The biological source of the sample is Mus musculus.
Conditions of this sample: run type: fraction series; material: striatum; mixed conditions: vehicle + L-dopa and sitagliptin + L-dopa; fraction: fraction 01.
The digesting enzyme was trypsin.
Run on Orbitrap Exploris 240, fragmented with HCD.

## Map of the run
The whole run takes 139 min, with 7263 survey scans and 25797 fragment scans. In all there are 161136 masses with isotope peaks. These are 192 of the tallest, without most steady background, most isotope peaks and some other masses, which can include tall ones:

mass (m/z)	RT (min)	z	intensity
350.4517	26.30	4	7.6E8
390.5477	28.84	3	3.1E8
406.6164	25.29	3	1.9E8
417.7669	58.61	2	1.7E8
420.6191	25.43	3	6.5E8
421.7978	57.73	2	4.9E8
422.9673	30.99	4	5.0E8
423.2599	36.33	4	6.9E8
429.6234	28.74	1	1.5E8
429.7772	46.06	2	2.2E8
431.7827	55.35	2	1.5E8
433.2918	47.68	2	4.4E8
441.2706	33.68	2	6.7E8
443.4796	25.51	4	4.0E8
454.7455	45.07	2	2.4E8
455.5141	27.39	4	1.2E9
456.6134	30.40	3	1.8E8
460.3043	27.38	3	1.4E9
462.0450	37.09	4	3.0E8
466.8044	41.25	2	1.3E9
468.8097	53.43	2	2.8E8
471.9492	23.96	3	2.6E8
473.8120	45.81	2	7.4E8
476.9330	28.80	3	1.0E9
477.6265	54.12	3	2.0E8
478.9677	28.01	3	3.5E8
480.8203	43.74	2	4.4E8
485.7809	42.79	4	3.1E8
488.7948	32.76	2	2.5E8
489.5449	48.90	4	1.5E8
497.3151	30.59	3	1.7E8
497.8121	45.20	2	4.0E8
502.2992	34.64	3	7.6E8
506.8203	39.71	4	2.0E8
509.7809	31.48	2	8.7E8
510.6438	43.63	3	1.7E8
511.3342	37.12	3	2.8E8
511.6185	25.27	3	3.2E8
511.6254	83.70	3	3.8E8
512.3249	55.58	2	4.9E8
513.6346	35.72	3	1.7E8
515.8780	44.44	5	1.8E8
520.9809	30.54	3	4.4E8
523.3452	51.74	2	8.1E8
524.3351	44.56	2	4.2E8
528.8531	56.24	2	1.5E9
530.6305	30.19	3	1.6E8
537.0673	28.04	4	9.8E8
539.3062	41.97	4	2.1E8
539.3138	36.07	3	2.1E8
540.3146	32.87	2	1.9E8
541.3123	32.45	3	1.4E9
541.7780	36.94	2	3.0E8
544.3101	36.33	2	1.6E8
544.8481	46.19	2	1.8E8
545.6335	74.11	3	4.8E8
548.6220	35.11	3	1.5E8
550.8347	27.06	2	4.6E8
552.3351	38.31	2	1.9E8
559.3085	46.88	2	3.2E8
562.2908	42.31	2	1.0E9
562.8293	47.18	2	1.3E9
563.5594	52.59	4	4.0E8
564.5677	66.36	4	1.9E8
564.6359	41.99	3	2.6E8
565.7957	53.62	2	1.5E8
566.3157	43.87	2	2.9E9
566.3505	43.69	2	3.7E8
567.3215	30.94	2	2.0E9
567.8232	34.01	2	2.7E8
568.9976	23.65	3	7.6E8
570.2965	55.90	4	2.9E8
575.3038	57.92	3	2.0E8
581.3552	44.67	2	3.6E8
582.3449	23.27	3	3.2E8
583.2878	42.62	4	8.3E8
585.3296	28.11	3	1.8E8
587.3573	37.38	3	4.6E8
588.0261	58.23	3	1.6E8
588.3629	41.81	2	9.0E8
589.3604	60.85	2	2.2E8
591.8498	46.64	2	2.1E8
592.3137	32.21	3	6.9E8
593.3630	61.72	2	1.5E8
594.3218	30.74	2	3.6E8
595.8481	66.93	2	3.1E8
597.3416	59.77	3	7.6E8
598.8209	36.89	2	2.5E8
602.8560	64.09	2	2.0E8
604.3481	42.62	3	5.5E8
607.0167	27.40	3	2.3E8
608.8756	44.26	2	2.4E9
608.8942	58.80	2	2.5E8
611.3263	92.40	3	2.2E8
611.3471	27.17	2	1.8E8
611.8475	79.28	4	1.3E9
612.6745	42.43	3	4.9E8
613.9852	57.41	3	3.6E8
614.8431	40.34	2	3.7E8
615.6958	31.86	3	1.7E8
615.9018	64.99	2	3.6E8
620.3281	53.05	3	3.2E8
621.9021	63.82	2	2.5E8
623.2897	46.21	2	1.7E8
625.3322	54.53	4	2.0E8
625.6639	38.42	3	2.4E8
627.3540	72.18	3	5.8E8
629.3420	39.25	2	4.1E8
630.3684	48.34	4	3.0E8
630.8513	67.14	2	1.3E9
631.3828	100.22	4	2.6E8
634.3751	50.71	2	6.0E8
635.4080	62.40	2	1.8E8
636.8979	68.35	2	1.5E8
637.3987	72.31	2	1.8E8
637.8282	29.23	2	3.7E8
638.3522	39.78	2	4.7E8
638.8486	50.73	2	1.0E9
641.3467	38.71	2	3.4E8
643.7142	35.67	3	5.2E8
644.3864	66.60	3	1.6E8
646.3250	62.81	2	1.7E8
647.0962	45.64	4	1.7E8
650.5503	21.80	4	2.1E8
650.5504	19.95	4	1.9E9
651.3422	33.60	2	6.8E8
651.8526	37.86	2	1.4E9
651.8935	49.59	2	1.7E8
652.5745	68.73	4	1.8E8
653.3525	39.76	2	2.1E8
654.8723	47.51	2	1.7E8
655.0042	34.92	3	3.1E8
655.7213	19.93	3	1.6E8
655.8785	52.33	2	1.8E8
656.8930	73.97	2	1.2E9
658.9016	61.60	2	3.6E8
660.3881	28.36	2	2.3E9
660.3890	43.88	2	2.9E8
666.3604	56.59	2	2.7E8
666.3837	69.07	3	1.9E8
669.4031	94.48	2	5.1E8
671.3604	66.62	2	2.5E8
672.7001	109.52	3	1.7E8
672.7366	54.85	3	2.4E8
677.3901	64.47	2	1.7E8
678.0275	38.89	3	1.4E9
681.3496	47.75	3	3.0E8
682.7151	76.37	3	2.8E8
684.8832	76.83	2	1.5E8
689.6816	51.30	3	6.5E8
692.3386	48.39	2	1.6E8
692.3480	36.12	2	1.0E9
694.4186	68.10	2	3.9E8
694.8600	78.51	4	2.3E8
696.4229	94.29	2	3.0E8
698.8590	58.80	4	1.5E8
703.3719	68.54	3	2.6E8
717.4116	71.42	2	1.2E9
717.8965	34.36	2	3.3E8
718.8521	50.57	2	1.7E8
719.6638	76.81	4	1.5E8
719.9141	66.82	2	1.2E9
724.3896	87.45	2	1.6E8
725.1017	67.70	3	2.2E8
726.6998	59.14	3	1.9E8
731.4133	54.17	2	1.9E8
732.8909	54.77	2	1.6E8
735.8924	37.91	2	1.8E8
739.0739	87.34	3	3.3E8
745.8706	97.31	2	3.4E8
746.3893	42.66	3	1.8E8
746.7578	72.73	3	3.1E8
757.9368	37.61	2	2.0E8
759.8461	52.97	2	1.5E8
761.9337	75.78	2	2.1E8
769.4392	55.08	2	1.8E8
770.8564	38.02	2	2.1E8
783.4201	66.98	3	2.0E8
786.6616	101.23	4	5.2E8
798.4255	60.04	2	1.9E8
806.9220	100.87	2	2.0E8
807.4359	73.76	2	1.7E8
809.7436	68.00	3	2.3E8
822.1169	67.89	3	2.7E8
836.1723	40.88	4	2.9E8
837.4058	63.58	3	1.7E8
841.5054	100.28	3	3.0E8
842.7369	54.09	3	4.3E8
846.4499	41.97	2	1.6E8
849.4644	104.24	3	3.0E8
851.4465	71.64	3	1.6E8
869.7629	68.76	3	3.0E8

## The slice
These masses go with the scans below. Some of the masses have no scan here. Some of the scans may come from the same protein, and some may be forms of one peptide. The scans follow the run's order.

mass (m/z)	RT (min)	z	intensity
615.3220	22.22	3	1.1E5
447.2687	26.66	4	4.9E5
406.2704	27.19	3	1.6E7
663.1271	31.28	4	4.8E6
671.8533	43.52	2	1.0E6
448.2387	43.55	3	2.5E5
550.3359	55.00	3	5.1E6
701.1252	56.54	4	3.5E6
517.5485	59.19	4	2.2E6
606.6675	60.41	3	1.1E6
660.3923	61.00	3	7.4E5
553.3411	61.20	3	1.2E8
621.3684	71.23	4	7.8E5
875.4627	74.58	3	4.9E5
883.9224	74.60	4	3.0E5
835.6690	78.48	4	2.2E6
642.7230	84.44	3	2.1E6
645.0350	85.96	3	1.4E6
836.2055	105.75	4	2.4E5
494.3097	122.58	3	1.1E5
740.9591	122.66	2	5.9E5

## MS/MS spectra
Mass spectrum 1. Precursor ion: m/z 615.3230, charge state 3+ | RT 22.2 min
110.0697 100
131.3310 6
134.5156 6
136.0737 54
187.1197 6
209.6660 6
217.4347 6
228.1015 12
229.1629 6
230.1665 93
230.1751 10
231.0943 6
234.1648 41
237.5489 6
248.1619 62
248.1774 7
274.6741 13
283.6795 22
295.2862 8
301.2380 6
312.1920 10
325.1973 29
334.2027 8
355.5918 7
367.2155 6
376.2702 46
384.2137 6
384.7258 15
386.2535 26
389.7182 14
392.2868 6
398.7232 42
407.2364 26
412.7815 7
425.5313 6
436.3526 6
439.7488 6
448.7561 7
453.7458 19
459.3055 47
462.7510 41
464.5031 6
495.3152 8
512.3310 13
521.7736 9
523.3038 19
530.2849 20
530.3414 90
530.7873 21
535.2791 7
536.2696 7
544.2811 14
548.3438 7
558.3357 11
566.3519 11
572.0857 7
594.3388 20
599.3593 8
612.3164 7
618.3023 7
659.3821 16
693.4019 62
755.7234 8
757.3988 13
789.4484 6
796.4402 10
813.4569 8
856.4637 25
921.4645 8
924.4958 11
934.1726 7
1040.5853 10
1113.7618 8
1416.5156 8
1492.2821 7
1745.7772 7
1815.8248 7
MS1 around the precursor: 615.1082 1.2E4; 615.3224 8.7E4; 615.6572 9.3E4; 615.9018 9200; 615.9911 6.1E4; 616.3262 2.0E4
Fragment matches: [(110.0697, "immonium H"), (136.0737, "immonium Y"), (230.1665, "intact tag"), (231.0943, "TE internal"), (248.1619, "b2++"), (274.6741, "b3-H2O++"), (283.6795, "b3++"), (325.1973, "b4-H2O++"), (334.2027, "b4++"), (376.2702, "y1"), (389.7182, "b5-H2O++"), (398.7232, "b5++"), (453.7458, "b6-H2O++"), (459.3055, "y2-CH4SO"), (462.7510, "b6++"), (495.3152, "b2"), (523.3038, "y2"), (530.3414, "y3-CH4SO"), (535.2791, "b7-H2O++"), (544.2811, "b7++"), (548.3438, "b3-H2O"), (566.3519, "b3"), (594.3388, "y3"), (659.3821, "K(tmt)ATE internal"), (693.4019, "y4-CH4SO"), (757.3988, "y4"), (796.4402, "b5"), (856.4637, "y5-CH4SO"), (924.4958, "b6")]
Suggested sequence: HK(tmt)ATEQYYAM(ox)K(tmt)
Match confidence: 0.99
Close rivals: none
Source protein: cAMP-dependent protein kinase catalytic subunit beta (Prkacb, P68181)

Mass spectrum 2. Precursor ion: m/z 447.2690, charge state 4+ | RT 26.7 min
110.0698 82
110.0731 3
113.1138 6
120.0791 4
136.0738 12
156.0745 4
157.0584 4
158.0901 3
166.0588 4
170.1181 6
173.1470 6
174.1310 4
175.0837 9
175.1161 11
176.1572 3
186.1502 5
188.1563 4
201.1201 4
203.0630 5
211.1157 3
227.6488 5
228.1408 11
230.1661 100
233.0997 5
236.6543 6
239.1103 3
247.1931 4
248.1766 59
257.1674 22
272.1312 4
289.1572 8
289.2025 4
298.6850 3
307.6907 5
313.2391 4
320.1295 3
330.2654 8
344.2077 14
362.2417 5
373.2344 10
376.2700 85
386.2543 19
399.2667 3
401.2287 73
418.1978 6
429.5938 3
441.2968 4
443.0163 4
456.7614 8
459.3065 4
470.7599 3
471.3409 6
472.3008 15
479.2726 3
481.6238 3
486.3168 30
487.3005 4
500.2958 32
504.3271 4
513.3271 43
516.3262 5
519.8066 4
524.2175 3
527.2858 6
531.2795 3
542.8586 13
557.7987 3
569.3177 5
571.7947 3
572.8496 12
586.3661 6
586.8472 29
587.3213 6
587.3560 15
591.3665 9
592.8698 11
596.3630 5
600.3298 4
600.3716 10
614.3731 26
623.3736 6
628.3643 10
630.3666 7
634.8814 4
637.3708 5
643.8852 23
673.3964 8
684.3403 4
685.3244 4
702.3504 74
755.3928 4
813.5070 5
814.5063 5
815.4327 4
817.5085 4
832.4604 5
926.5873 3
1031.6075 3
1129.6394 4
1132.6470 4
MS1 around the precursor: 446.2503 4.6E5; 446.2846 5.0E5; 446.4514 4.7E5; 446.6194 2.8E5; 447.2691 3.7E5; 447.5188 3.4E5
Fragment matches: [(110.0698, "immonium H"), (203.0630, "SD internal"), (211.1157, "TH-CO internal"), (230.1661, "intact tag"), (239.1103, "TH internal"), (257.1674, "y2++"), (298.6850, "y3-H2O++"), (307.6907, "y3++"), (344.2077, "b1"), (362.2417, "y5+++"), (373.2344, "a2"), (376.2700, "y1"), (401.2287, "b2"), (429.5938, "y7+++"), (441.2968, "K(tmt)T-H2O internal"), (443.0163, "precursor-NH3++++"), (459.3065, "K(tmt)T internal"), (471.3409, "IK(tmt) internal"), (472.3008, "a3"), (481.6238, "y9+++"), (486.3168, "y4++"), (500.2958, "b3"), (513.3271, "y2"), (542.8586, "y5++"), (569.3177, "b4-H2O"), (586.3661, "DIK(tmt) internal"), (586.8472, "b7++"), (587.3213, "b4"), (591.3665, "y6-H2O++"), (596.3630, "y3-H2O"), (600.3716, "y6++"), (614.3731, "y3"), (628.3643, "b8-H2O++"), (634.8814, "y7-H2O++"), (637.3708, "b8++"), (643.8852, "y7++"), (673.3964, "SDIK(tmt) internal"), (684.3403, "b5-H2O"), (685.3244, "b5-NH3"), (702.3504, "b5"), (815.4327, "b6")]
Suggested sequence: (tmt)-NGVSDIK(tmt)THK(tmt)
Match confidence: 0.99
Close rivals: none
Source protein: cAMP-dependent protein kinase catalytic subunit beta (Prkacb, P68181)

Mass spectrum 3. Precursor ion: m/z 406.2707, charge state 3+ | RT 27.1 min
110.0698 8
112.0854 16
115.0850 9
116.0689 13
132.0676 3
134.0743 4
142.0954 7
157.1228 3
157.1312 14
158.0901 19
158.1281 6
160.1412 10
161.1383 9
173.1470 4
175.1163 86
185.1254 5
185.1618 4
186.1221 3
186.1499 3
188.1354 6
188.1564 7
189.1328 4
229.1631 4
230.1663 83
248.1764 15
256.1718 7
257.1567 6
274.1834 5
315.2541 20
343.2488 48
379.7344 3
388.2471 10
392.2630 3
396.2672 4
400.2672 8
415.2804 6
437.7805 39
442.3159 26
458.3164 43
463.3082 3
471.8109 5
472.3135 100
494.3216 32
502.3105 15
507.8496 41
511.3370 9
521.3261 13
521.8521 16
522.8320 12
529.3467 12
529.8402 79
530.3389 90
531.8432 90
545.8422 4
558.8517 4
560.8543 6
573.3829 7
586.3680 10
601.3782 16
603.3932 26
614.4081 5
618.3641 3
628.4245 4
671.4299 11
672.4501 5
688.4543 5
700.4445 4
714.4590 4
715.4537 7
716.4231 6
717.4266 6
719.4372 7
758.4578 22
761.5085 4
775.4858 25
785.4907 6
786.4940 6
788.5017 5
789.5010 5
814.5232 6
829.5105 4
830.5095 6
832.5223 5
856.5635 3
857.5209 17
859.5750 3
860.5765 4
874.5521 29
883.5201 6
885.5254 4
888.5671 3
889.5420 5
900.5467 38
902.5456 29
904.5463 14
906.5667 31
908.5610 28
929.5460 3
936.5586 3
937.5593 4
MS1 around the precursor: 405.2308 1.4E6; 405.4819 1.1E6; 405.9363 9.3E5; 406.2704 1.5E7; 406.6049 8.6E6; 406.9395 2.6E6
Fragment matches: [(112.0854, "immonium R-NH3"), (158.0901, "y1-NH3"), (175.1163, "y1"), (230.1663, "intact tag"), (256.1718, "y2-H2O"), (257.1567, "y2-NH3"), (274.1834, "y2"), (315.2541, "a1"), (343.2488, "b1"), (379.7344, "y5-NH3++"), (388.2471, "y5++"), (400.2672, "precursor-H2O+++"), (437.7805, "y6++"), (442.3159, "b2"), (463.3082, "b5-H2O++"), (472.3135, "b5++"), (502.3105, "SGK(tmt) internal"), (511.3370, "b3-H2O"), (521.8521, "b6++"), (529.3467, "b3"), (586.3680, "b4"), (601.3782, "VSGK(tmt) internal"), (614.4081, "y3-NH3"), (671.4299, "y4-NH3"), (688.4543, "y4"), (758.4578, "y5-NH3"), (775.4858, "y5"), (857.5209, "y6-NH3"), (874.5521, "y6")]
Suggested sequence: (tmt)-IVSGK(tmt)VR
Match confidence: 0.99
Close rivals: none
Source protein: cAMP-dependent protein kinase catalytic subunit beta (Prkacb, P68181) (or a close relative)

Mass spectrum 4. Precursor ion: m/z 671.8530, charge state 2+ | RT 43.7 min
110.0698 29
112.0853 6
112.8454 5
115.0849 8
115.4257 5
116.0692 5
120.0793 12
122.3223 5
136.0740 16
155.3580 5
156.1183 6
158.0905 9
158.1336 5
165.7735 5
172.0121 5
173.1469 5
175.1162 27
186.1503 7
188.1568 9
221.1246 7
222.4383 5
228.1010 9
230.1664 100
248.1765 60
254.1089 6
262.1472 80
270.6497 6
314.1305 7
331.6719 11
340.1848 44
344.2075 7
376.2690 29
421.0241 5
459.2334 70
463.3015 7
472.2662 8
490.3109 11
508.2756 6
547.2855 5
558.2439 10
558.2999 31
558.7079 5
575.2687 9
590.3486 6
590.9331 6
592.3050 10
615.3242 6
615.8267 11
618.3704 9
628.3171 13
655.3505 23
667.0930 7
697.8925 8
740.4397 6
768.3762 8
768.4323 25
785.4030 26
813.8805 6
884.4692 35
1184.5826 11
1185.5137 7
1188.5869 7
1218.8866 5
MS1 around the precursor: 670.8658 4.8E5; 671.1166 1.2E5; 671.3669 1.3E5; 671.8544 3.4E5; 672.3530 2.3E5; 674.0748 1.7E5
Fragment matches: [(112.0853, "immonium R-NH3"), (158.0905, "y1-NH3"), (175.1162, "y1"), (230.1664, "intact tag"), (262.1472, "y2"), (314.1305, "PTD internal"), (344.2075, "b1"), (459.2334, "b2"), (558.2439, "y5-NH3"), (558.2999, "b3"), (575.2687, "y5"), (655.3505, "b4"), (740.4397, "a5"), (768.3762, "y7-NH3"), (768.4323, "b5"), (785.4030, "y7"), (884.4692, "y8")]
Suggested sequence: (tmt)-NDVPLPTDSR
Match confidence: 0.99
Close rivals: none
Source protein: Junctional adhesion molecule C (Jam3, Q9D8B7)

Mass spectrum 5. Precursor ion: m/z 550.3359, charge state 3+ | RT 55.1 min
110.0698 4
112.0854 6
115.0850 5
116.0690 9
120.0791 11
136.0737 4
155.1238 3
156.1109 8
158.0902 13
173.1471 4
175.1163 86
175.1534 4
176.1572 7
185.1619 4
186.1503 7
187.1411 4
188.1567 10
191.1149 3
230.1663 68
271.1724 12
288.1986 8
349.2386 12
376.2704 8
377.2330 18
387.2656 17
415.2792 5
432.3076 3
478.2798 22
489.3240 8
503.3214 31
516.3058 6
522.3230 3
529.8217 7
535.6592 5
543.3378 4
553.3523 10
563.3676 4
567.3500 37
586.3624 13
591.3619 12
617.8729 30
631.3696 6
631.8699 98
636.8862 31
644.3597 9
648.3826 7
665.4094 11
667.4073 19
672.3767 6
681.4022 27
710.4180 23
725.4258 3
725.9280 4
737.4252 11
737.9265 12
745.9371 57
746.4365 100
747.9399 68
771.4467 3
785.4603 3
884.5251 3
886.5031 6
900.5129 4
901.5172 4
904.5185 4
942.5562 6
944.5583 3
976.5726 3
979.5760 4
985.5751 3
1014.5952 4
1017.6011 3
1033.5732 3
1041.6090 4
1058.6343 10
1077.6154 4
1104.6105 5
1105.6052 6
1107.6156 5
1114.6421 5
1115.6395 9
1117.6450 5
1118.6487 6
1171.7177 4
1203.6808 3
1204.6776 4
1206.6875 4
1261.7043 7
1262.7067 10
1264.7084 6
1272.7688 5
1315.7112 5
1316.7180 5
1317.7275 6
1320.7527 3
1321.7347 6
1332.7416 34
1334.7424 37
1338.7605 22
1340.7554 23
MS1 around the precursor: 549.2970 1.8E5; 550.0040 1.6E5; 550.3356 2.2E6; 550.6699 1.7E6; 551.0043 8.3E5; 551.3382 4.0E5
Fragment matches: [(112.0854, "immonium R-NH3"), (120.0791, "immonium F"), (158.0902, "y1-NH3"), (175.1163, "y1"), (230.1663, "intact tag"), (271.1724, "y2-NH3"), (288.1986, "y2"), (349.2386, "a1"), (377.2330, "b1"), (387.2656, "y3"), (478.2798, "b2"), (503.3214, "b5++"), (516.3058, "y4"), (529.8217, "y7++"), (543.3378, "GK(tmt)Q internal"), (563.3676, "a3"), (567.3500, "b6++"), (586.3624, "y8++"), (591.3619, "b3"), (631.8699, "b7++"), (636.8862, "y9++"), (644.3597, "y5"), (648.3826, "b4"), (672.3767, "GK(tmt)QE internal"), (681.4022, "b8++"), (1041.6090, "y7-NH3"), (1058.6343, "y7"), (1171.7177, "y8"), (1272.7688, "y9")]
Suggested sequence: (tmt)-FTLGK(tmt)QEVIR
Match confidence: 0.99
Close rivals: none
Source protein: Peptidyl-prolyl cis-trans isomerase FKBP1A (Fkbp1a, P26883)

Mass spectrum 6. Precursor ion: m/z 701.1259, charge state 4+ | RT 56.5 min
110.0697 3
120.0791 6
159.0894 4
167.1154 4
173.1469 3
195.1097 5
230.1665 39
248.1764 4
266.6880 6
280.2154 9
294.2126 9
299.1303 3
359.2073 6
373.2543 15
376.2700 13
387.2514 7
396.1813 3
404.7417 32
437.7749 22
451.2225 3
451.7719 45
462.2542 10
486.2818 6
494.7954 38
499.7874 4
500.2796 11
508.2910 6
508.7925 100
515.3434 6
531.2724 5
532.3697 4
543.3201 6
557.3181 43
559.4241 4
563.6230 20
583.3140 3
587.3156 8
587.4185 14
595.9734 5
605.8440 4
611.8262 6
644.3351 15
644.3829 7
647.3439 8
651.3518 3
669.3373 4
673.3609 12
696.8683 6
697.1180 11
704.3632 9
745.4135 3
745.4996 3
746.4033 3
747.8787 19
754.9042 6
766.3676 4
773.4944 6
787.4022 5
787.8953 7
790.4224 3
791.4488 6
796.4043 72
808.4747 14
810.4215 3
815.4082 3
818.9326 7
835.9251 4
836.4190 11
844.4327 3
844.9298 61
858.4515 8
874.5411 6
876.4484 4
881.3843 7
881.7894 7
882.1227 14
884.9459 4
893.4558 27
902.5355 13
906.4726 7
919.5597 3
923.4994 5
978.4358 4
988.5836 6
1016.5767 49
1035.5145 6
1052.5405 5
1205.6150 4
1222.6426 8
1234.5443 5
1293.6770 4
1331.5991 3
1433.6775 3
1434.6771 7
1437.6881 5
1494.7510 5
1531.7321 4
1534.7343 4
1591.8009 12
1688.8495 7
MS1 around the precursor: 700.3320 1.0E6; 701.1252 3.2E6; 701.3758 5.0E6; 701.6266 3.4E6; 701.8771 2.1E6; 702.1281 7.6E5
Fragment matches: [(120.0791, "immonium F"), (159.0894, "immonium W"), (167.1154, "PP-CO internal"), (195.1097, "PP internal"), (230.1665, "intact tag"), (266.6880, "y2++"), (294.2126, "b1++"), (299.1303, "PSN internal"), (376.2700, "y1"), (387.2514, "b2++"), (396.1813, "PPSN internal"), (404.7417, "y4++"), (451.7719, "b3++"), (462.2542, "y5++"), (499.7874, "b4-H2O++"), (500.2796, "b4-NH3++"), (508.7925, "b4++"), (515.3434, "y2-NH3"), (531.2724, "y12+++"), (532.3697, "y2"), (557.3181, "b5++"), (559.4241, "a1"), (563.6230, "y13+++"), (583.3140, "y7++"), (587.4185, "b1"), (595.9734, "y14+++"), (605.8440, "b6++"), (611.8262, "y8++"), (644.3829, "y3-NH3"), (647.3439, "y9++"), (696.8683, "precursor-NH3++++"), (697.1180, "precursor-NH3++++ iso1"), (704.3632, "y10++"), (745.4996, "a2"), (747.8787, "y11++"), (754.9042, "b9++"), (773.4944, "b2"), (787.4022, "y12-H2O++"), (787.8953, "y12-NH3++"), (790.4224, "b10++"), (791.4488, "y4-NH3"), (796.4043, "y12++"), (808.4747, "y4"), (810.4215, "b11-NH3++"), (818.9326, "b11++"), (835.9251, "y13-H2O++"), (836.4190, "y13-NH3++"), (844.9298, "y13++"), (874.5411, "a3"), (884.9459, "y14-NH3++"), (893.4558, "y14++"), (902.5355, "b3"), (906.4726, "y5-NH3"), (923.4994, "y5"), (988.5836, "a4"), (1016.5767, "b4"), (1035.5145, "y6-NH3"), (1052.5405, "y6"), (1205.6150, "y8-NH3"), (1222.6426, "y8"), (1293.6770, "y9"), (1494.7510, "y11"), (1591.8009, "y12"), (1688.8495, "y13")]
Suggested sequence: (tmt)-K(tmt)WENPPPSNAGLEDFERK(tmt)
Match confidence: 0.99
Close rivals: none
Source protein: cAMP-dependent protein kinase catalytic subunit beta (Prkacb, P68181)

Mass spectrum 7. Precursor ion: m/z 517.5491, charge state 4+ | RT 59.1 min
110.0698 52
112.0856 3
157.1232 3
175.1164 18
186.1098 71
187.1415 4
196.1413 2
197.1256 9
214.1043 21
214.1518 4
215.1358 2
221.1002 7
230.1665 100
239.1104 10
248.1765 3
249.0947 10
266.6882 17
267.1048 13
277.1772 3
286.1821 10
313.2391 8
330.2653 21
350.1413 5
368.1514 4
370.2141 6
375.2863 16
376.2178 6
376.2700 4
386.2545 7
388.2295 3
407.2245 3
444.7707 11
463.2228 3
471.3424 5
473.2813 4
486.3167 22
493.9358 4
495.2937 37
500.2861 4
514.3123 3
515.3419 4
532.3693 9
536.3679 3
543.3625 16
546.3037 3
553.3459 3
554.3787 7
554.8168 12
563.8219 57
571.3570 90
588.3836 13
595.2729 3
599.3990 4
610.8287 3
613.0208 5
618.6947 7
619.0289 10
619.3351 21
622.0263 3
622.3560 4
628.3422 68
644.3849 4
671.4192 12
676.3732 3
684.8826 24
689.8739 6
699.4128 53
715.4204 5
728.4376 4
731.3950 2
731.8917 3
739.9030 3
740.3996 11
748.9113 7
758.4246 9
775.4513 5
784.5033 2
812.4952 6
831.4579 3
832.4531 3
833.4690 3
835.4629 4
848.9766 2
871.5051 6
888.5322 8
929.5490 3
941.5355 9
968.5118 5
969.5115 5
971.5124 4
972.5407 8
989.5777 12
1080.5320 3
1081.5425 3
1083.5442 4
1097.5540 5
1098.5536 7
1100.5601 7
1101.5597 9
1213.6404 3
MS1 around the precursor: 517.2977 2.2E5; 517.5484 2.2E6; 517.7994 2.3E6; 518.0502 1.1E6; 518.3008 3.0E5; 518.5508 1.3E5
Fragment matches: [(110.0698, "immonium H"), (112.0856, "immonium R-NH3"), (175.1164, "y1"), (187.1415, "TL-CO internal"), (197.1256, "TL-H2O internal"), (215.1358, "TL internal"), (221.1002, "HT-H2O internal"), (230.1665, "intact tag"), (239.1104, "HT internal"), (249.0947, "EH-H2O internal"), (266.6882, "y2++"), (267.1048, "EH internal"), (277.1772, "b2-H2O++"), (286.1821, "b2++"), (350.1413, "EHT-H2O internal"), (368.1514, "EHT internal"), (376.2178, "y7+++"), (388.2295, "y4++"), (444.7707, "y5++"), (495.2937, "y6++"), (515.3419, "y2-NH3"), (532.3693, "y2"), (543.3625, "a2"), (553.3459, "b2-H2O"), (554.8168, "y7-H2O++"), (563.8219, "y7++"), (571.3570, "b2"), (619.3351, "y8-H2O++"), (628.3422, "y8++"), (644.3849, "y3-NH3"), (671.4192, "a3"), (676.3732, "y9-NH3++"), (684.8826, "y9++"), (699.4128, "b3"), (739.9030, "y10-H2O++"), (740.3996, "y10-NH3++"), (748.9113, "y10++"), (758.4246, "y4-NH3"), (775.4513, "y4"), (784.5033, "a4"), (812.4952, "b4"), (871.5051, "y5-NH3"), (888.5322, "y5"), (941.5355, "b5"), (989.5777, "y6")]
Suggested sequence: (tmt)-LK(succ)QIEHTLNEK(tmt)R
Match confidence: 0.90
Close rivals: none
Source protein: cAMP-dependent protein kinase catalytic subunit beta (Prkacb, P68181) (or a close relative)

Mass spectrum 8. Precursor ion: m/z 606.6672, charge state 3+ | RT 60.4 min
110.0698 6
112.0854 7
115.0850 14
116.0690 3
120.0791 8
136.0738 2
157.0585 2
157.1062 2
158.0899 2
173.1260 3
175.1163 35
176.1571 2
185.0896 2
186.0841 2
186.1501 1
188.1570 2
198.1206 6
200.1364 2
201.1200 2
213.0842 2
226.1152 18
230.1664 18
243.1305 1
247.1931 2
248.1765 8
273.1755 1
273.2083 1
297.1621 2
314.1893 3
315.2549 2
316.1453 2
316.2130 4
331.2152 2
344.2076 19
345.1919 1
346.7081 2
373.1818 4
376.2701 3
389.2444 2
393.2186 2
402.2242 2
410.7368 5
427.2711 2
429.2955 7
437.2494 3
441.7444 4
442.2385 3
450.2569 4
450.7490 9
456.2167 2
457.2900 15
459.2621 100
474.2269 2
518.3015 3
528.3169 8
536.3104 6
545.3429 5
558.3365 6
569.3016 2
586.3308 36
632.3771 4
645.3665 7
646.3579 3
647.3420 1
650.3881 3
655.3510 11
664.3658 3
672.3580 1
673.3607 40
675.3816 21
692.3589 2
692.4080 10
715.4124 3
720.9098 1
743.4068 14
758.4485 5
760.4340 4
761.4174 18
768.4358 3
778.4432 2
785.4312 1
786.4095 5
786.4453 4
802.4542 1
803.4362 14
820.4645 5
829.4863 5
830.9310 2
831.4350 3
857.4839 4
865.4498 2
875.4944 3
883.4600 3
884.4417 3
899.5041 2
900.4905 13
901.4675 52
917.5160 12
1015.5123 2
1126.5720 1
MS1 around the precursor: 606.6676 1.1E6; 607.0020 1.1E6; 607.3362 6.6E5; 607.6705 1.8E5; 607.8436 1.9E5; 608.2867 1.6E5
Fragment matches: [(112.0854, "immonium R-NH3"), (120.0791, "immonium F"), (157.1062, "y1-H2O"), (158.0899, "y1-NH3"), (173.1260, "SI-CO internal"), (175.1163, "y1"), (185.0896, "DP-CO internal"), (198.1206, "PQ-CO internal"), (201.1200, "SI internal"), (213.0842, "DP internal"), (226.1152, "PQ internal"), (230.1664, "intact tag"), (243.1305, "LE internal"), (273.1755, "y4++"), (314.1893, "y2-NH3"), (316.1453, "SID internal"), (316.2130, "a1"), (331.2152, "y2"), (344.2076, "b1"), (346.7081, "y5++"), (373.1818, "PQF internal"), (402.2242, "y6-NH3++"), (410.7368, "y6++"), (427.2711, "y3-NH3"), (429.2955, "a2"), (450.2569, "y7-H2O++"), (450.7490, "y7-NH3++"), (457.2900, "b2"), (459.2621, "y7++"), (474.2269, "PQFT internal"), (518.3015, "FTIR internal"), (528.3169, "y4-NH3"), (545.3429, "y4"), (558.3365, "a3"), (569.3016, "b3-NH3"), (586.3308, "b3"), (645.3665, "a4"), (655.3510, "b4-H2O"), (673.3607, "b4"), (675.3816, "y5-NH3"), (692.4080, "y5"), (743.4068, "PQFTIR internal"), (758.4485, "a5"), (768.4358, "b5-H2O"), (786.4453, "b5"), (802.4542, "y6-H2O"), (803.4362, "y6-NH3"), (820.4645, "y6"), (883.4600, "b6-H2O"), (884.4417, "b6-NH3"), (899.5041, "y7-H2O"), (900.4905, "y7-NH3"), (901.4675, "b6"), (917.5160, "y7"), (1015.5123, "y8-NH3"), (1126.5720, "b8")]
Suggested sequence: (tmt)-NLESIDPQFTIRR
Match confidence: 0.99
Close rivals: none
Source protein: Leucine-rich repeat and calponin homology domain-containing protein 1 (Lrch1, P62046)

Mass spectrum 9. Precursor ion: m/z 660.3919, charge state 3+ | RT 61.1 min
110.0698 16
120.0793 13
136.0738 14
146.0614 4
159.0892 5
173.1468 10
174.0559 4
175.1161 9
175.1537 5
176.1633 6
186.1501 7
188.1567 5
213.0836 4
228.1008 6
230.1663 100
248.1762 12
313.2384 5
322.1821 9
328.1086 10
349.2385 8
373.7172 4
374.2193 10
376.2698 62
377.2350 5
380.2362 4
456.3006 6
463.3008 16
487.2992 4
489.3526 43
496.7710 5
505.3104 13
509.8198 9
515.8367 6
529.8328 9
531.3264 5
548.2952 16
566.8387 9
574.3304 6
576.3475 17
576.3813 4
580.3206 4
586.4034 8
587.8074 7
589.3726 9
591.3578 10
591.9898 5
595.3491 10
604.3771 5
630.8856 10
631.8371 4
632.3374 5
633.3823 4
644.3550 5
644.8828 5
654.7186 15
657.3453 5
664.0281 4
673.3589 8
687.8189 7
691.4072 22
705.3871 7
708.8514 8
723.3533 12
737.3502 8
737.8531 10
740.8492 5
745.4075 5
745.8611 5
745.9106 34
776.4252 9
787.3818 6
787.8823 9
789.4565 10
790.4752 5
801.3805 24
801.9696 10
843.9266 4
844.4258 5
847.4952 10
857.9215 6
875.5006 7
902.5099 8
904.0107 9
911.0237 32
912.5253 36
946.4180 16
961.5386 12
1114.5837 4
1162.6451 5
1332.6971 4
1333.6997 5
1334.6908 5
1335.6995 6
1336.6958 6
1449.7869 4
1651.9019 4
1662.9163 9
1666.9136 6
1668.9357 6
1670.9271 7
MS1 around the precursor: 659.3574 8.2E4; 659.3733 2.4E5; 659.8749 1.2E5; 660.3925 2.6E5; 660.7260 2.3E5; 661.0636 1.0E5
Fragment matches: [(120.0793, "immonium F"), (230.1663, "intact tag"), (349.2385, "a1"), (376.2698, "y1"), (377.2350, "b1"), (489.3526, "y2"), (509.8198, "b5++"), (548.2952, "b3"), (566.8387, "b6++"), (595.3491, "b7++"), (604.3771, "y3"), (644.3550, "b4-NH3"), (644.8828, "b8++"), (654.7186, "precursor-NH3+++"), (691.4072, "y4"), (745.9106, "b10++"), (790.4752, "y5"), (801.9696, "y11++"), (847.4952, "y6"), (961.5386, "y7")]
Suggested sequence: (tmt)-FGNLK(tmt)NGVSDIK(tmt)
Match confidence: 0.99
Close rivals: none
Source protein: cAMP-dependent protein kinase catalytic subunit beta (Prkacb, P68181)

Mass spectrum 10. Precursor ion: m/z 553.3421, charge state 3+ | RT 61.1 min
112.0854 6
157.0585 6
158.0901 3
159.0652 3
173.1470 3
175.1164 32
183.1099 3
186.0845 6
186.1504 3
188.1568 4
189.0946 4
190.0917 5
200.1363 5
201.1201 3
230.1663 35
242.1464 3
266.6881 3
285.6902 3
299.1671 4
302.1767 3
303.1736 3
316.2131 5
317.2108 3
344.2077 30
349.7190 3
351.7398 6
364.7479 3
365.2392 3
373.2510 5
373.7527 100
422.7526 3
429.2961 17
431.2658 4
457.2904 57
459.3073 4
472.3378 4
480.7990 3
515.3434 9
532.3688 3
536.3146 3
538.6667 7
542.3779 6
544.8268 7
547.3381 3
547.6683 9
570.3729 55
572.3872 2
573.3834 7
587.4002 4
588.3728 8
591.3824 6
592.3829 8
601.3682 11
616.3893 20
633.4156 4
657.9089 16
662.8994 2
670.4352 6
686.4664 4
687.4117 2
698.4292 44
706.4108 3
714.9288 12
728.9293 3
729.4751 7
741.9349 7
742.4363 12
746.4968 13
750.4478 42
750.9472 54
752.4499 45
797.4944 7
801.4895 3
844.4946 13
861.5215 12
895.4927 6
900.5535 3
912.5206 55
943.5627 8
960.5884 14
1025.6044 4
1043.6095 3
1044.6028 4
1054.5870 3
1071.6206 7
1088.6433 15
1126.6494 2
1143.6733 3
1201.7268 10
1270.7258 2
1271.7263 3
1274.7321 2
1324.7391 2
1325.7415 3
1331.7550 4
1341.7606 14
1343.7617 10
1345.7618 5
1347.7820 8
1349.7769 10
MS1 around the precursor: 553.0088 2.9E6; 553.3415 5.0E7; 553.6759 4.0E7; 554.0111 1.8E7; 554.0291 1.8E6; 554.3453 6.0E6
Fragment matches: [(112.0854, "immonium R-NH3"), (158.0901, "y1-NH3"), (175.1164, "y1"), (230.1663, "intact tag"), (242.1464, "LQ internal"), (266.6881, "y2++"), (316.2131, "a1"), (317.2108, "y3++"), (344.2077, "b1"), (364.7479, "y4-H2O++"), (365.2392, "y4-NH3++"), (373.7527, "y4++"), (422.7526, "y5-NH3++"), (429.2961, "a2"), (431.2658, "y5++"), (457.2904, "b2"), (459.3073, "TK(tmt) internal"), (480.7990, "y6++"), (515.3434, "y2-NH3"), (532.3688, "y2"), (536.3146, "y7-NH3++"), (542.3779, "a3"), (544.8268, "y7++"), (547.3381, "precursor-H2O+++"), (547.6683, "precursor-NH3+++"), (570.3729, "b3"), (572.3872, "LTK(tmt) internal"), (601.3682, "y8++"), (616.3893, "y3-NH3"), (633.4156, "y3"), (657.9089, "y9++"), (670.4352, "a4"), (687.4117, "DLTK(tmt) internal"), (698.4292, "b4"), (729.4751, "y4-NH3"), (746.4968, "y4"), (797.4944, "b5"), (844.4946, "y5-NH3"), (861.5215, "y5"), (895.4927, "b6-NH3"), (912.5206, "b6"), (943.5627, "y6-NH3"), (960.5884, "y6"), (1025.6044, "b7"), (1071.6206, "y7-NH3"), (1088.6433, "y7"), (1126.6494, "b8"), (1201.7268, "y8")]
Suggested sequence: (tmt)-NLLQVDLTK(tmt)R
Match confidence: 0.99
Close rivals: none
Source protein: cAMP-dependent protein kinase catalytic subunit beta (Prkacb, P68181) (or a close relative)

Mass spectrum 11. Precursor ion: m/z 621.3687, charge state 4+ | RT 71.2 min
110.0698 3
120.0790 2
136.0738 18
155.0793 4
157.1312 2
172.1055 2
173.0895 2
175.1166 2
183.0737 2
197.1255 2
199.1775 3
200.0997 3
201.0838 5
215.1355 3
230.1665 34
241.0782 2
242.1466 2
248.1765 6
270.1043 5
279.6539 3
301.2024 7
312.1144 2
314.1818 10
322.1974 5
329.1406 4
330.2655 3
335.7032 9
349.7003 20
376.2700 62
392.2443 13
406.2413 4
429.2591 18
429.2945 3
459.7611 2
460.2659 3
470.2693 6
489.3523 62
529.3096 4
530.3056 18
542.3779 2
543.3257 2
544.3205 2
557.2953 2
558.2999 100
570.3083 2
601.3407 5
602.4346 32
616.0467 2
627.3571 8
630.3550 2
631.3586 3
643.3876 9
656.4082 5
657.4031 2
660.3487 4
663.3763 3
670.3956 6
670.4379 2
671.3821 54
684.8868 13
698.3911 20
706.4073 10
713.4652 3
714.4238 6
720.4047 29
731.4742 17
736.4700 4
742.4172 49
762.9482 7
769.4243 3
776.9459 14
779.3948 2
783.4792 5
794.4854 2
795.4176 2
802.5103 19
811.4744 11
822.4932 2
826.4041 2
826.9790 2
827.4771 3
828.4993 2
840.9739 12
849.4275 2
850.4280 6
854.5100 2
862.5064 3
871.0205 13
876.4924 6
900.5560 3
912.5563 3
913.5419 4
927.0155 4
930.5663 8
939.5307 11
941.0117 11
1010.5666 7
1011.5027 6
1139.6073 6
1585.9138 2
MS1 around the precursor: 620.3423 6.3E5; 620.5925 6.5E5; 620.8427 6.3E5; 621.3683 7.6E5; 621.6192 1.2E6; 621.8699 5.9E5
Fragment matches: [(155.0793, "PG internal"), (172.1055, "QA-CO internal"), (173.0895, "AE-CO internal"), (183.0737, "AE-H2O internal"), (200.0997, "QA internal"), (201.0838, "AE internal"), (230.1665, "intact tag"), (242.1466, "IQ internal"), (270.1043, "PGD internal"), (301.2024, "b1"), (329.1406, "QAE internal"), (376.2700, "y1"), (429.2591, "b2"), (429.2945, "K(tmt)A internal"), (489.3523, "y2"), (530.3056, "a3"), (542.3779, "K(tmt)AI internal"), (544.3205, "DK(tmt)A internal"), (558.2999, "b3"), (601.3407, "GDK(tmt)A internal"), (602.4346, "y3"), (627.3571, "PGDK(tmt) internal"), (643.3876, "a4"), (657.4031, "DK(tmt)AI internal"), (670.4379, "K(tmt)AIQ internal"), (671.3821, "b4"), (684.8868, "b9++"), (698.3911, "PGDK(tmt)A internal"), (713.4652, "y4-H2O"), (714.4238, "a5"), (720.4047, "b10++"), (731.4742, "y4"), (736.4700, "y9++"), (742.4172, "b5"), (776.9459, "b11++"), (802.5103, "y5"), (811.4744, "PGDK(tmt)AI internal"), (822.4932, "y11++"), (840.9739, "b12++"), (862.5064, "y12-NH3++"), (871.0205, "y12++"), (876.4924, "b13++"), (912.5563, "y6-H2O"), (913.5419, "y6-NH3"), (930.5663, "y6"), (941.0117, "b14++")]
Suggested sequence: (tmt)-AQEIAPGDK(tmt)AIQAELLK(tmt)
Match confidence: 0.99
Close rivals: none
Source protein: Peptidyl-prolyl cis-trans isomerase D (Ppid, Q9CR16)

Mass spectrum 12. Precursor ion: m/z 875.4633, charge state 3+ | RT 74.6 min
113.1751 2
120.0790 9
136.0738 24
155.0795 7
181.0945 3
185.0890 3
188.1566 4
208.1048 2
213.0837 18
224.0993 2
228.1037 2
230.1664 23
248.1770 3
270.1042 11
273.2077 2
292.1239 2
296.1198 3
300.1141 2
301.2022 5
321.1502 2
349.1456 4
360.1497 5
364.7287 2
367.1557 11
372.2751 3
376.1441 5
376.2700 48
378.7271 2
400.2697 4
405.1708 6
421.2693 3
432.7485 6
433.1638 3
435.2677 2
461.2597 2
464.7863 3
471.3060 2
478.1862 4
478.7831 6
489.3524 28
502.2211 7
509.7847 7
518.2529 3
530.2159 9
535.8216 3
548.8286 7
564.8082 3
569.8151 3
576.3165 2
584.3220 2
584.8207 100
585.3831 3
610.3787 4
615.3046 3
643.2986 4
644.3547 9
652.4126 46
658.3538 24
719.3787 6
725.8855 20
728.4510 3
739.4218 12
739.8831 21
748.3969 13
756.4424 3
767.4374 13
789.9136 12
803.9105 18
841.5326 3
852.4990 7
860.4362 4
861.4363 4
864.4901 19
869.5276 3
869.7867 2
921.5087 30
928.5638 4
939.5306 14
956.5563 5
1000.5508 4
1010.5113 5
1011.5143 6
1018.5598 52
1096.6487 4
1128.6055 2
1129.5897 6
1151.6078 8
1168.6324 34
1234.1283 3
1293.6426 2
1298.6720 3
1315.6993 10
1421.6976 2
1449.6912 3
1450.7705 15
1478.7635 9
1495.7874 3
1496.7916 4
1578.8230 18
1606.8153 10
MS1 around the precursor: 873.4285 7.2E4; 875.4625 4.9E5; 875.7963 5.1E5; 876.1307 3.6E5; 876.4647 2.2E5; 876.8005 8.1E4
Fragment matches: [(120.0790, "immonium F"), (136.0738, "immonium Y"), (155.0795, "PG internal"), (185.0890, "SP internal"), (213.0837, "PD internal"), (230.1664, "intact tag"), (270.1042, "GPD internal"), (273.2077, "a1"), (292.1239, "YQ internal"), (300.1141, "SPD internal"), (301.2022, "b1"), (360.1497, "PDF internal"), (367.1557, "PGPD internal"), (372.2751, "a2"), (376.1441, "PDY internal"), (376.2700, "y1"), (378.7271, "b5++"), (400.2697, "b2"), (432.7485, "y5++"), (433.1638, "GPDY internal"), (435.2677, "b6++"), (461.2597, "y6++"), (471.3060, "b3"), (478.7831, "b7++"), (489.3524, "y2"), (509.7847, "y7++"), (530.2159, "PGPDY internal"), (564.8082, "y8-H2O++"), (584.8207, "b9++"), (610.3787, "b4-NH3"), (643.2986, "PGPDYI internal"), (652.4126, "y3"), (658.3538, "b10++"), (728.4510, "a5"), (739.4218, "b5-NH3"), (739.8831, "b11++"), (756.4424, "b5"), (767.4374, "y4"), (803.9105, "b12++"), (841.5326, "a6"), (852.4990, "b6-NH3"), (864.4901, "y5"), (869.5276, "b6"), (869.7867, "precursor-NH3+++"), (921.5087, "y6"), (928.5638, "a7"), (939.5306, "b7-NH3"), (956.5563, "b7"), (1000.5508, "y7-H2O"), (1018.5598, "y7"), (1128.6055, "y8-H2O"), (1129.5897, "y8-NH3"), (1151.6078, "b9-NH3"), (1168.6324, "b9"), (1298.6720, "b10-NH3"), (1315.6993, "b10"), (1450.7705, "a11"), (1478.7635, "b11"), (1578.8230, "a12"), (1606.8153, "b12")]
Suggested sequence: (tmt)-AVARELSPDFYQPGPDYIK(tmt)
Match confidence: 0.99
Close rivals: none
Source protein: Junctophilin-1 (Jph1, Q9ET80)

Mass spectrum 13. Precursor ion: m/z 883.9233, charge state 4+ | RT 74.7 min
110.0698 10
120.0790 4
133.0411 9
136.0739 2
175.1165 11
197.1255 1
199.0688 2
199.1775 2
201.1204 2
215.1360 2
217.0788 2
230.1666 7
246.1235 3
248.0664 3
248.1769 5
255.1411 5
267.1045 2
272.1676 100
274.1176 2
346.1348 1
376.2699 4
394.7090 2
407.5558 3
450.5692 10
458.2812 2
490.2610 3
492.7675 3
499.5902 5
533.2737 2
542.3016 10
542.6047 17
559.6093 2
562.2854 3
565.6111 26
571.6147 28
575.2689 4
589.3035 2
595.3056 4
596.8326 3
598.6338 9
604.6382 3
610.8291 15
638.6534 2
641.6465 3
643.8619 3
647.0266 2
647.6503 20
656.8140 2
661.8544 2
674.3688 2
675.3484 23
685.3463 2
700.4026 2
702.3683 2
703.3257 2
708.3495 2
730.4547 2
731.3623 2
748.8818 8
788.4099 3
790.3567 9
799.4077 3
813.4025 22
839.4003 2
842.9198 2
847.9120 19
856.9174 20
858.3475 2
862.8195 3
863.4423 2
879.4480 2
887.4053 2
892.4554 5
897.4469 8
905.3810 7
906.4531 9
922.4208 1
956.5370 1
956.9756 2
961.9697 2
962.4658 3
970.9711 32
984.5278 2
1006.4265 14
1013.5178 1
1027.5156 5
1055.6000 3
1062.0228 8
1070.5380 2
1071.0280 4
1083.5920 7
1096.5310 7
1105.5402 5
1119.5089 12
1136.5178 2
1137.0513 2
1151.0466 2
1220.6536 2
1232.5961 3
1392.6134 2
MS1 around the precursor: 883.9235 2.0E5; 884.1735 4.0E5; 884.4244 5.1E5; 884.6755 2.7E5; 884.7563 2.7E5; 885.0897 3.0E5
Fragment matches: [(110.0698, "immonium H"), (120.0790, "immonium F"), (133.0411, "immonium C(cam)"), (175.1165, "y1"), (197.1255, "PV internal"), (199.0688, "ES-H2O internal"), (201.1204, "LS internal"), (215.1360, "IT internal"), (217.0788, "ES internal"), (230.1666, "intact tag"), (246.1235, "C(cam)I-CO internal"), (248.0664, "SC(cam) internal"), (255.1411, "y2-NH3"), (267.1045, "HE internal"), (272.1676, "y2"), (274.1176, "C(cam)I internal"), (394.7090, "b5++"), (407.5558, "b9+++"), (450.5692, "b10+++"), (492.7675, "b7++"), (499.5902, "b11+++"), (542.3016, "b8++"), (542.6047, "b12+++"), (571.6147, "b13+++"), (575.2689, "y5"), (604.6382, "b14+++"), (610.8291, "b9++"), (647.6503, "b15+++"), (674.3688, "b4"), (675.3484, "b10++"), (685.3463, "b16+++"), (703.3257, "y6"), (748.8818, "b11++"), (788.4099, "b5"), (790.3567, "y7"), (813.4025, "b12++"), (847.9120, "b13-H2O++"), (856.9174, "b13++"), (897.4469, "b14-H2O++"), (905.3810, "y8"), (906.4531, "b14++"), (956.5370, "a7"), (961.9697, "b15-H2O++"), (962.4658, "b15-NH3++"), (970.9711, "b15++"), (984.5278, "b7"), (1006.4265, "y9"), (1027.5156, "b16++"), (1055.6000, "a8"), (1062.0228, "b17-H2O++"), (1071.0280, "b17++"), (1083.5920, "b8"), (1119.5089, "y10"), (1151.0466, "b18++"), (1220.6536, "b9"), (1232.5961, "y11"), (1392.6134, "y12")]
Suggested sequence: (tmt)-SSNRNPVVHEFESVELSC(cam)IITDSQTSDPR
Match confidence: 0.99
Close rivals: none
Source protein: Junctional adhesion molecule C (Jam3, Q9D8B7)

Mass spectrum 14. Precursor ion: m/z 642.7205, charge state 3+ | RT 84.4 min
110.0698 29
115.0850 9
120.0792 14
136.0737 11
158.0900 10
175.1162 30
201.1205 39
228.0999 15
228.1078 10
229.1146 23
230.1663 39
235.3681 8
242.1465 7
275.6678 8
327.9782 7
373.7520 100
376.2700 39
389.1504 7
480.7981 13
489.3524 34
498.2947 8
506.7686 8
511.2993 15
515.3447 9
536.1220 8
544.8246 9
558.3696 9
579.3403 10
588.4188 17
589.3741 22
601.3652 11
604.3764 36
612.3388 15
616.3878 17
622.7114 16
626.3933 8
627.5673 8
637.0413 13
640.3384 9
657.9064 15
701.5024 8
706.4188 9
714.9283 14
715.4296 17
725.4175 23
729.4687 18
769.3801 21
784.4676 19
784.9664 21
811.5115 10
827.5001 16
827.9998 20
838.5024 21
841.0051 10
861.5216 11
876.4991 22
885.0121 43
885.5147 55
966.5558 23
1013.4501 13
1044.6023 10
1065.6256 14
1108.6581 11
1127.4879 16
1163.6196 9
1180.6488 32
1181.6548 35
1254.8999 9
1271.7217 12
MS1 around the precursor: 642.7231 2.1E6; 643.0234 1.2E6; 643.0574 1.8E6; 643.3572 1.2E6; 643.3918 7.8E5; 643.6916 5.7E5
Against scan 10, this peptide measures about 268.14 Da heavier. Recurring here: scan 10's y1, y4++, y5, y6++, y7++, y8++ and y9++. Shifted by that mass: scan 10's b1 to 612.3388 (b5 here), b2 to 725.4175 (b6 here), b3 to 838.5024 (b7 here), b4 to 966.5558 (b8 here), b5 to 1065.6256 (b9 here).
Fragment matches: [(158.0900, "y1-NH3"), (175.1162, "y1"), (201.1205, "a2"), (229.1146, "b2"), (230.1663, "intact tag"), (242.1465, "LQ internal"), (373.7520, "y4++"), (480.7981, "y6++"), (498.2947, "b4"), (515.3447, "y2-NH3"), (544.8246, "y7++"), (601.3652, "y8++"), (604.3764, "y13+++"), (612.3388, "b5"), (616.3878, "y3-NH3"), (637.0413, "precursor-NH3+++"), (657.9064, "y9++"), (706.4188, "y10-NH3++"), (714.9283, "y10++"), (715.4296, "y10++ iso1"), (725.4175, "b6"), (729.4687, "y4-NH3"), (784.4676, "y11-NH3++"), (784.9664, "y11-NH3++ iso1"), (838.5024, "b7"), (841.0051, "y12-NH3++"), (861.5216, "y5"), (966.5558, "b8"), (1065.6256, "b9"), (1163.6196, "b10-NH3"), (1180.6488, "b10"), (1181.6548, "b10 iso1")]
Suggested sequence: DLLRNLLQVDLTK(tmt)R
Match confidence: 0.99
Close rivals: none
Source protein: cAMP-dependent protein kinase catalytic subunit beta (Prkacb, P68181) (or a close relative)

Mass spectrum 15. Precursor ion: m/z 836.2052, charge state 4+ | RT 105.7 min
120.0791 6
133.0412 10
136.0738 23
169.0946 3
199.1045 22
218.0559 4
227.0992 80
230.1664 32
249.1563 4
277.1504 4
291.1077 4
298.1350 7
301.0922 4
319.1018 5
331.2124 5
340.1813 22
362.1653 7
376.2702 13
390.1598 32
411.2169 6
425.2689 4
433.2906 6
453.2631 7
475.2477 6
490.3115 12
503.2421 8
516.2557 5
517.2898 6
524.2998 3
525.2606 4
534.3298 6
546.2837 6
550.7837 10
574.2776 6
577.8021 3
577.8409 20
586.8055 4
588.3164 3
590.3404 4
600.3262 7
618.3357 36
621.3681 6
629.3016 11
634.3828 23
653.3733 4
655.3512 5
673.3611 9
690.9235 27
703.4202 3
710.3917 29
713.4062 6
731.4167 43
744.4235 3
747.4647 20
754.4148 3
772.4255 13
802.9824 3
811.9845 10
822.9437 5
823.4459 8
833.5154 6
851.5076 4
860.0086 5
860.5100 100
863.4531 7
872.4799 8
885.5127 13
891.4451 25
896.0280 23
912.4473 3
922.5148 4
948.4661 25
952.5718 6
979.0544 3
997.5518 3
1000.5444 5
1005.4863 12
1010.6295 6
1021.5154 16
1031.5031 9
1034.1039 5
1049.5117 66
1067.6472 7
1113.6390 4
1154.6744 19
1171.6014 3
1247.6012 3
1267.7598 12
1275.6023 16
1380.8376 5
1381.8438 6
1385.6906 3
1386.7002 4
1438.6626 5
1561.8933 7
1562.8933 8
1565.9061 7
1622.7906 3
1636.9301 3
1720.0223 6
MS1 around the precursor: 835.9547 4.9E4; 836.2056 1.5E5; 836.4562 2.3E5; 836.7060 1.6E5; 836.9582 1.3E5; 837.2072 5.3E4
Fragment matches: [(133.0412, "immonium C(cam)"), (136.0738, "immonium Y"), (169.0946, "AP internal"), (199.1045, "TP internal"), (218.0559, "C(cam)G internal"), (227.0992, "PE internal"), (230.1664, "intact tag"), (249.1563, "YL-CO internal"), (277.1504, "YL internal"), (298.1350, "APE internal"), (301.0922, "C(cam)GT-H2O internal"), (319.1018, "C(cam)GT internal"), (331.2124, "b1"), (340.1813, "PEI internal"), (376.2702, "y1"), (390.1598, "PEY internal"), (411.2169, "LAPE internal"), (453.2631, "PEII internal"), (490.3115, "y2"), (503.2421, "PEYL internal"), (517.2898, "b2"), (534.3298, "y5++"), (574.2776, "PEYLA internal"), (577.8409, "y6++"), (590.3404, "a3"), (600.3262, "b3-H2O"), (618.3357, "b3"), (634.3828, "y7++"), (653.3733, "y3"), (690.9235, "y8++"), (703.4202, "a4"), (710.3917, "y4"), (713.4062, "b4-H2O"), (731.4167, "b4"), (747.4647, "y9++"), (802.9824, "y10-H2O++"), (811.9845, "y10++"), (851.5076, "y11-H2O++"), (860.5100, "y11++"), (863.4531, "a5"), (891.4451, "b5"), (896.0280, "y12++"), (948.4661, "b6"), (952.5718, "y13++"), (1021.5154, "a7"), (1031.5031, "b7-H2O"), (1034.1039, "y14++"), (1049.5117, "b7"), (1067.6472, "y5"), (1154.6744, "y6"), (1247.6012, "a9"), (1267.7598, "y7"), (1275.6023, "b9"), (1380.8376, "y8"), (1381.8438, "y8 iso1"), (1438.6626, "b10"), (1622.7906, "b12"), (1720.0223, "y11")]
Suggested sequence: (tmt)-TWTLC(cam)GTPEYLAPEIILSK(tmt)GYNK(tmt)
Match confidence: 0.99
Close rivals: none
Source protein: cAMP-dependent protein kinase catalytic subunit beta (Prkacb, P68181) (or a close relative)

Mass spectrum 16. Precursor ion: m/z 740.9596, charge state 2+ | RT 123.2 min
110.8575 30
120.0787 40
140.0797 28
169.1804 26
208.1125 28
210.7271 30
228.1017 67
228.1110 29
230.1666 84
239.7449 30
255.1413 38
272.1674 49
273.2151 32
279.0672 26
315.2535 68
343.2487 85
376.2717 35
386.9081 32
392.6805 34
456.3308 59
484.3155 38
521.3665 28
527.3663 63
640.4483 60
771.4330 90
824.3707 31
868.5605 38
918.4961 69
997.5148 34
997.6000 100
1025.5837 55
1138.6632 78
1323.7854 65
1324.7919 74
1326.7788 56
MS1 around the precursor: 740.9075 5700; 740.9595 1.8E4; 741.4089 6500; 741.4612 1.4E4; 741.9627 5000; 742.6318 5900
Fragment matches: [(230.1666, "intact tag"), (255.1413, "y2-NH3"), (272.1674, "y2"), (315.2535, "a1"), (343.2487, "b1"), (456.3308, "b2"), (484.3155, "y4"), (527.3663, "b3"), (640.4483, "b4"), (868.5605, "b6"), (997.6000, "b7"), (1025.5837, "y9"), (1138.6632, "y10")]
Suggested sequence: (tmt)-LLALVEEVLPR
Match confidence: 0.99
Close rivals: none
Source protein: Podocalyxin-like protein 2 (Podxl2, Q8CAE9)

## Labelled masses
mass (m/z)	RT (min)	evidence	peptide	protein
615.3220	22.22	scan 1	HK(tmt)ATEQYYAM(ox)K(tmt)	Prkacb
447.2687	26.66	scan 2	(tmt)-NGVSDIK(tmt)THK(tmt)	Prkacb
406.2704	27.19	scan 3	(tmt)-IVSGK(tmt)VR	Prkacb (or a close relative)
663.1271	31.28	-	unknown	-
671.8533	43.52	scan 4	(tmt)-NDVPLPTDSR	Jam3
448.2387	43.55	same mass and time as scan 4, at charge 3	(tmt)-NDVPLPTDSR	Jam3
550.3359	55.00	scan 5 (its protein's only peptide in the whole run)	(tmt)-FTLGK(tmt)QEVIR	Fkbp1a (rests on one peptide)
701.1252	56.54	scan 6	(tmt)-K(tmt)WENPPPSNAGLEDFERK(tmt)	Prkacb
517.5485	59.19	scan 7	(tmt)-LK(succ)QIEHTLNEK(tmt)R	Prkacb (or a close relative)
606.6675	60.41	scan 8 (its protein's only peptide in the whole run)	(tmt)-NLESIDPQFTIRR	Lrch1 (rests on one peptide)
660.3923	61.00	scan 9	(tmt)-FGNLK(tmt)NGVSDIK(tmt)	Prkacb
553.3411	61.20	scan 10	(tmt)-NLLQVDLTK(tmt)R	Prkacb (or a close relative)
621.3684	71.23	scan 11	(tmt)-AQEIAPGDK(tmt)AIQAELLK(tmt)	Ppid
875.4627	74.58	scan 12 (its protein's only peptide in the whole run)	(tmt)-AVARELSPDFYQPGPDYIK(tmt)	Jph1 (rests on one peptide)
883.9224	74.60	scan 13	(tmt)-SSNRNPVVHEFESVELSC(cam)IITDSQTSDPR	Jam3
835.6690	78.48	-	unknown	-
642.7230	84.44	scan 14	DLLRNLLQVDLTK(tmt)R	Prkacb (or a close relative)
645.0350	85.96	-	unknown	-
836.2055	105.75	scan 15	(tmt)-TWTLC(cam)GTPEYLAPEIILSK(tmt)GYNK(tmt)	Prkacb (or a close relative)
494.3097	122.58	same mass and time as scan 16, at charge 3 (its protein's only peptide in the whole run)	(tmt)-LLALVEEVLPR	Podxl2 (rests on one peptide)
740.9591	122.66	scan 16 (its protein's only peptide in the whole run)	(tmt)-LLALVEEVLPR	Podxl2 (rests on one peptide)

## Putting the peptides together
- Scans 1, 2, 3, 6, 7, 9, 10, 14 and 15: 9 peptides of cAMP-dependent protein kinase catalytic subunit beta (Prkacb, P68181). These scans cover residues 30-47, 63-73, 83-94, 196-218, 251-257 and 268-296 of its 351 residues. 5 of the peptides could also come from a close relative.
- Scans 4 and 13: 2 peptides of Junctional adhesion molecule C (Jam3, Q9D8B7). These scans cover residues 36-64 and 176-185 of its 310 residues.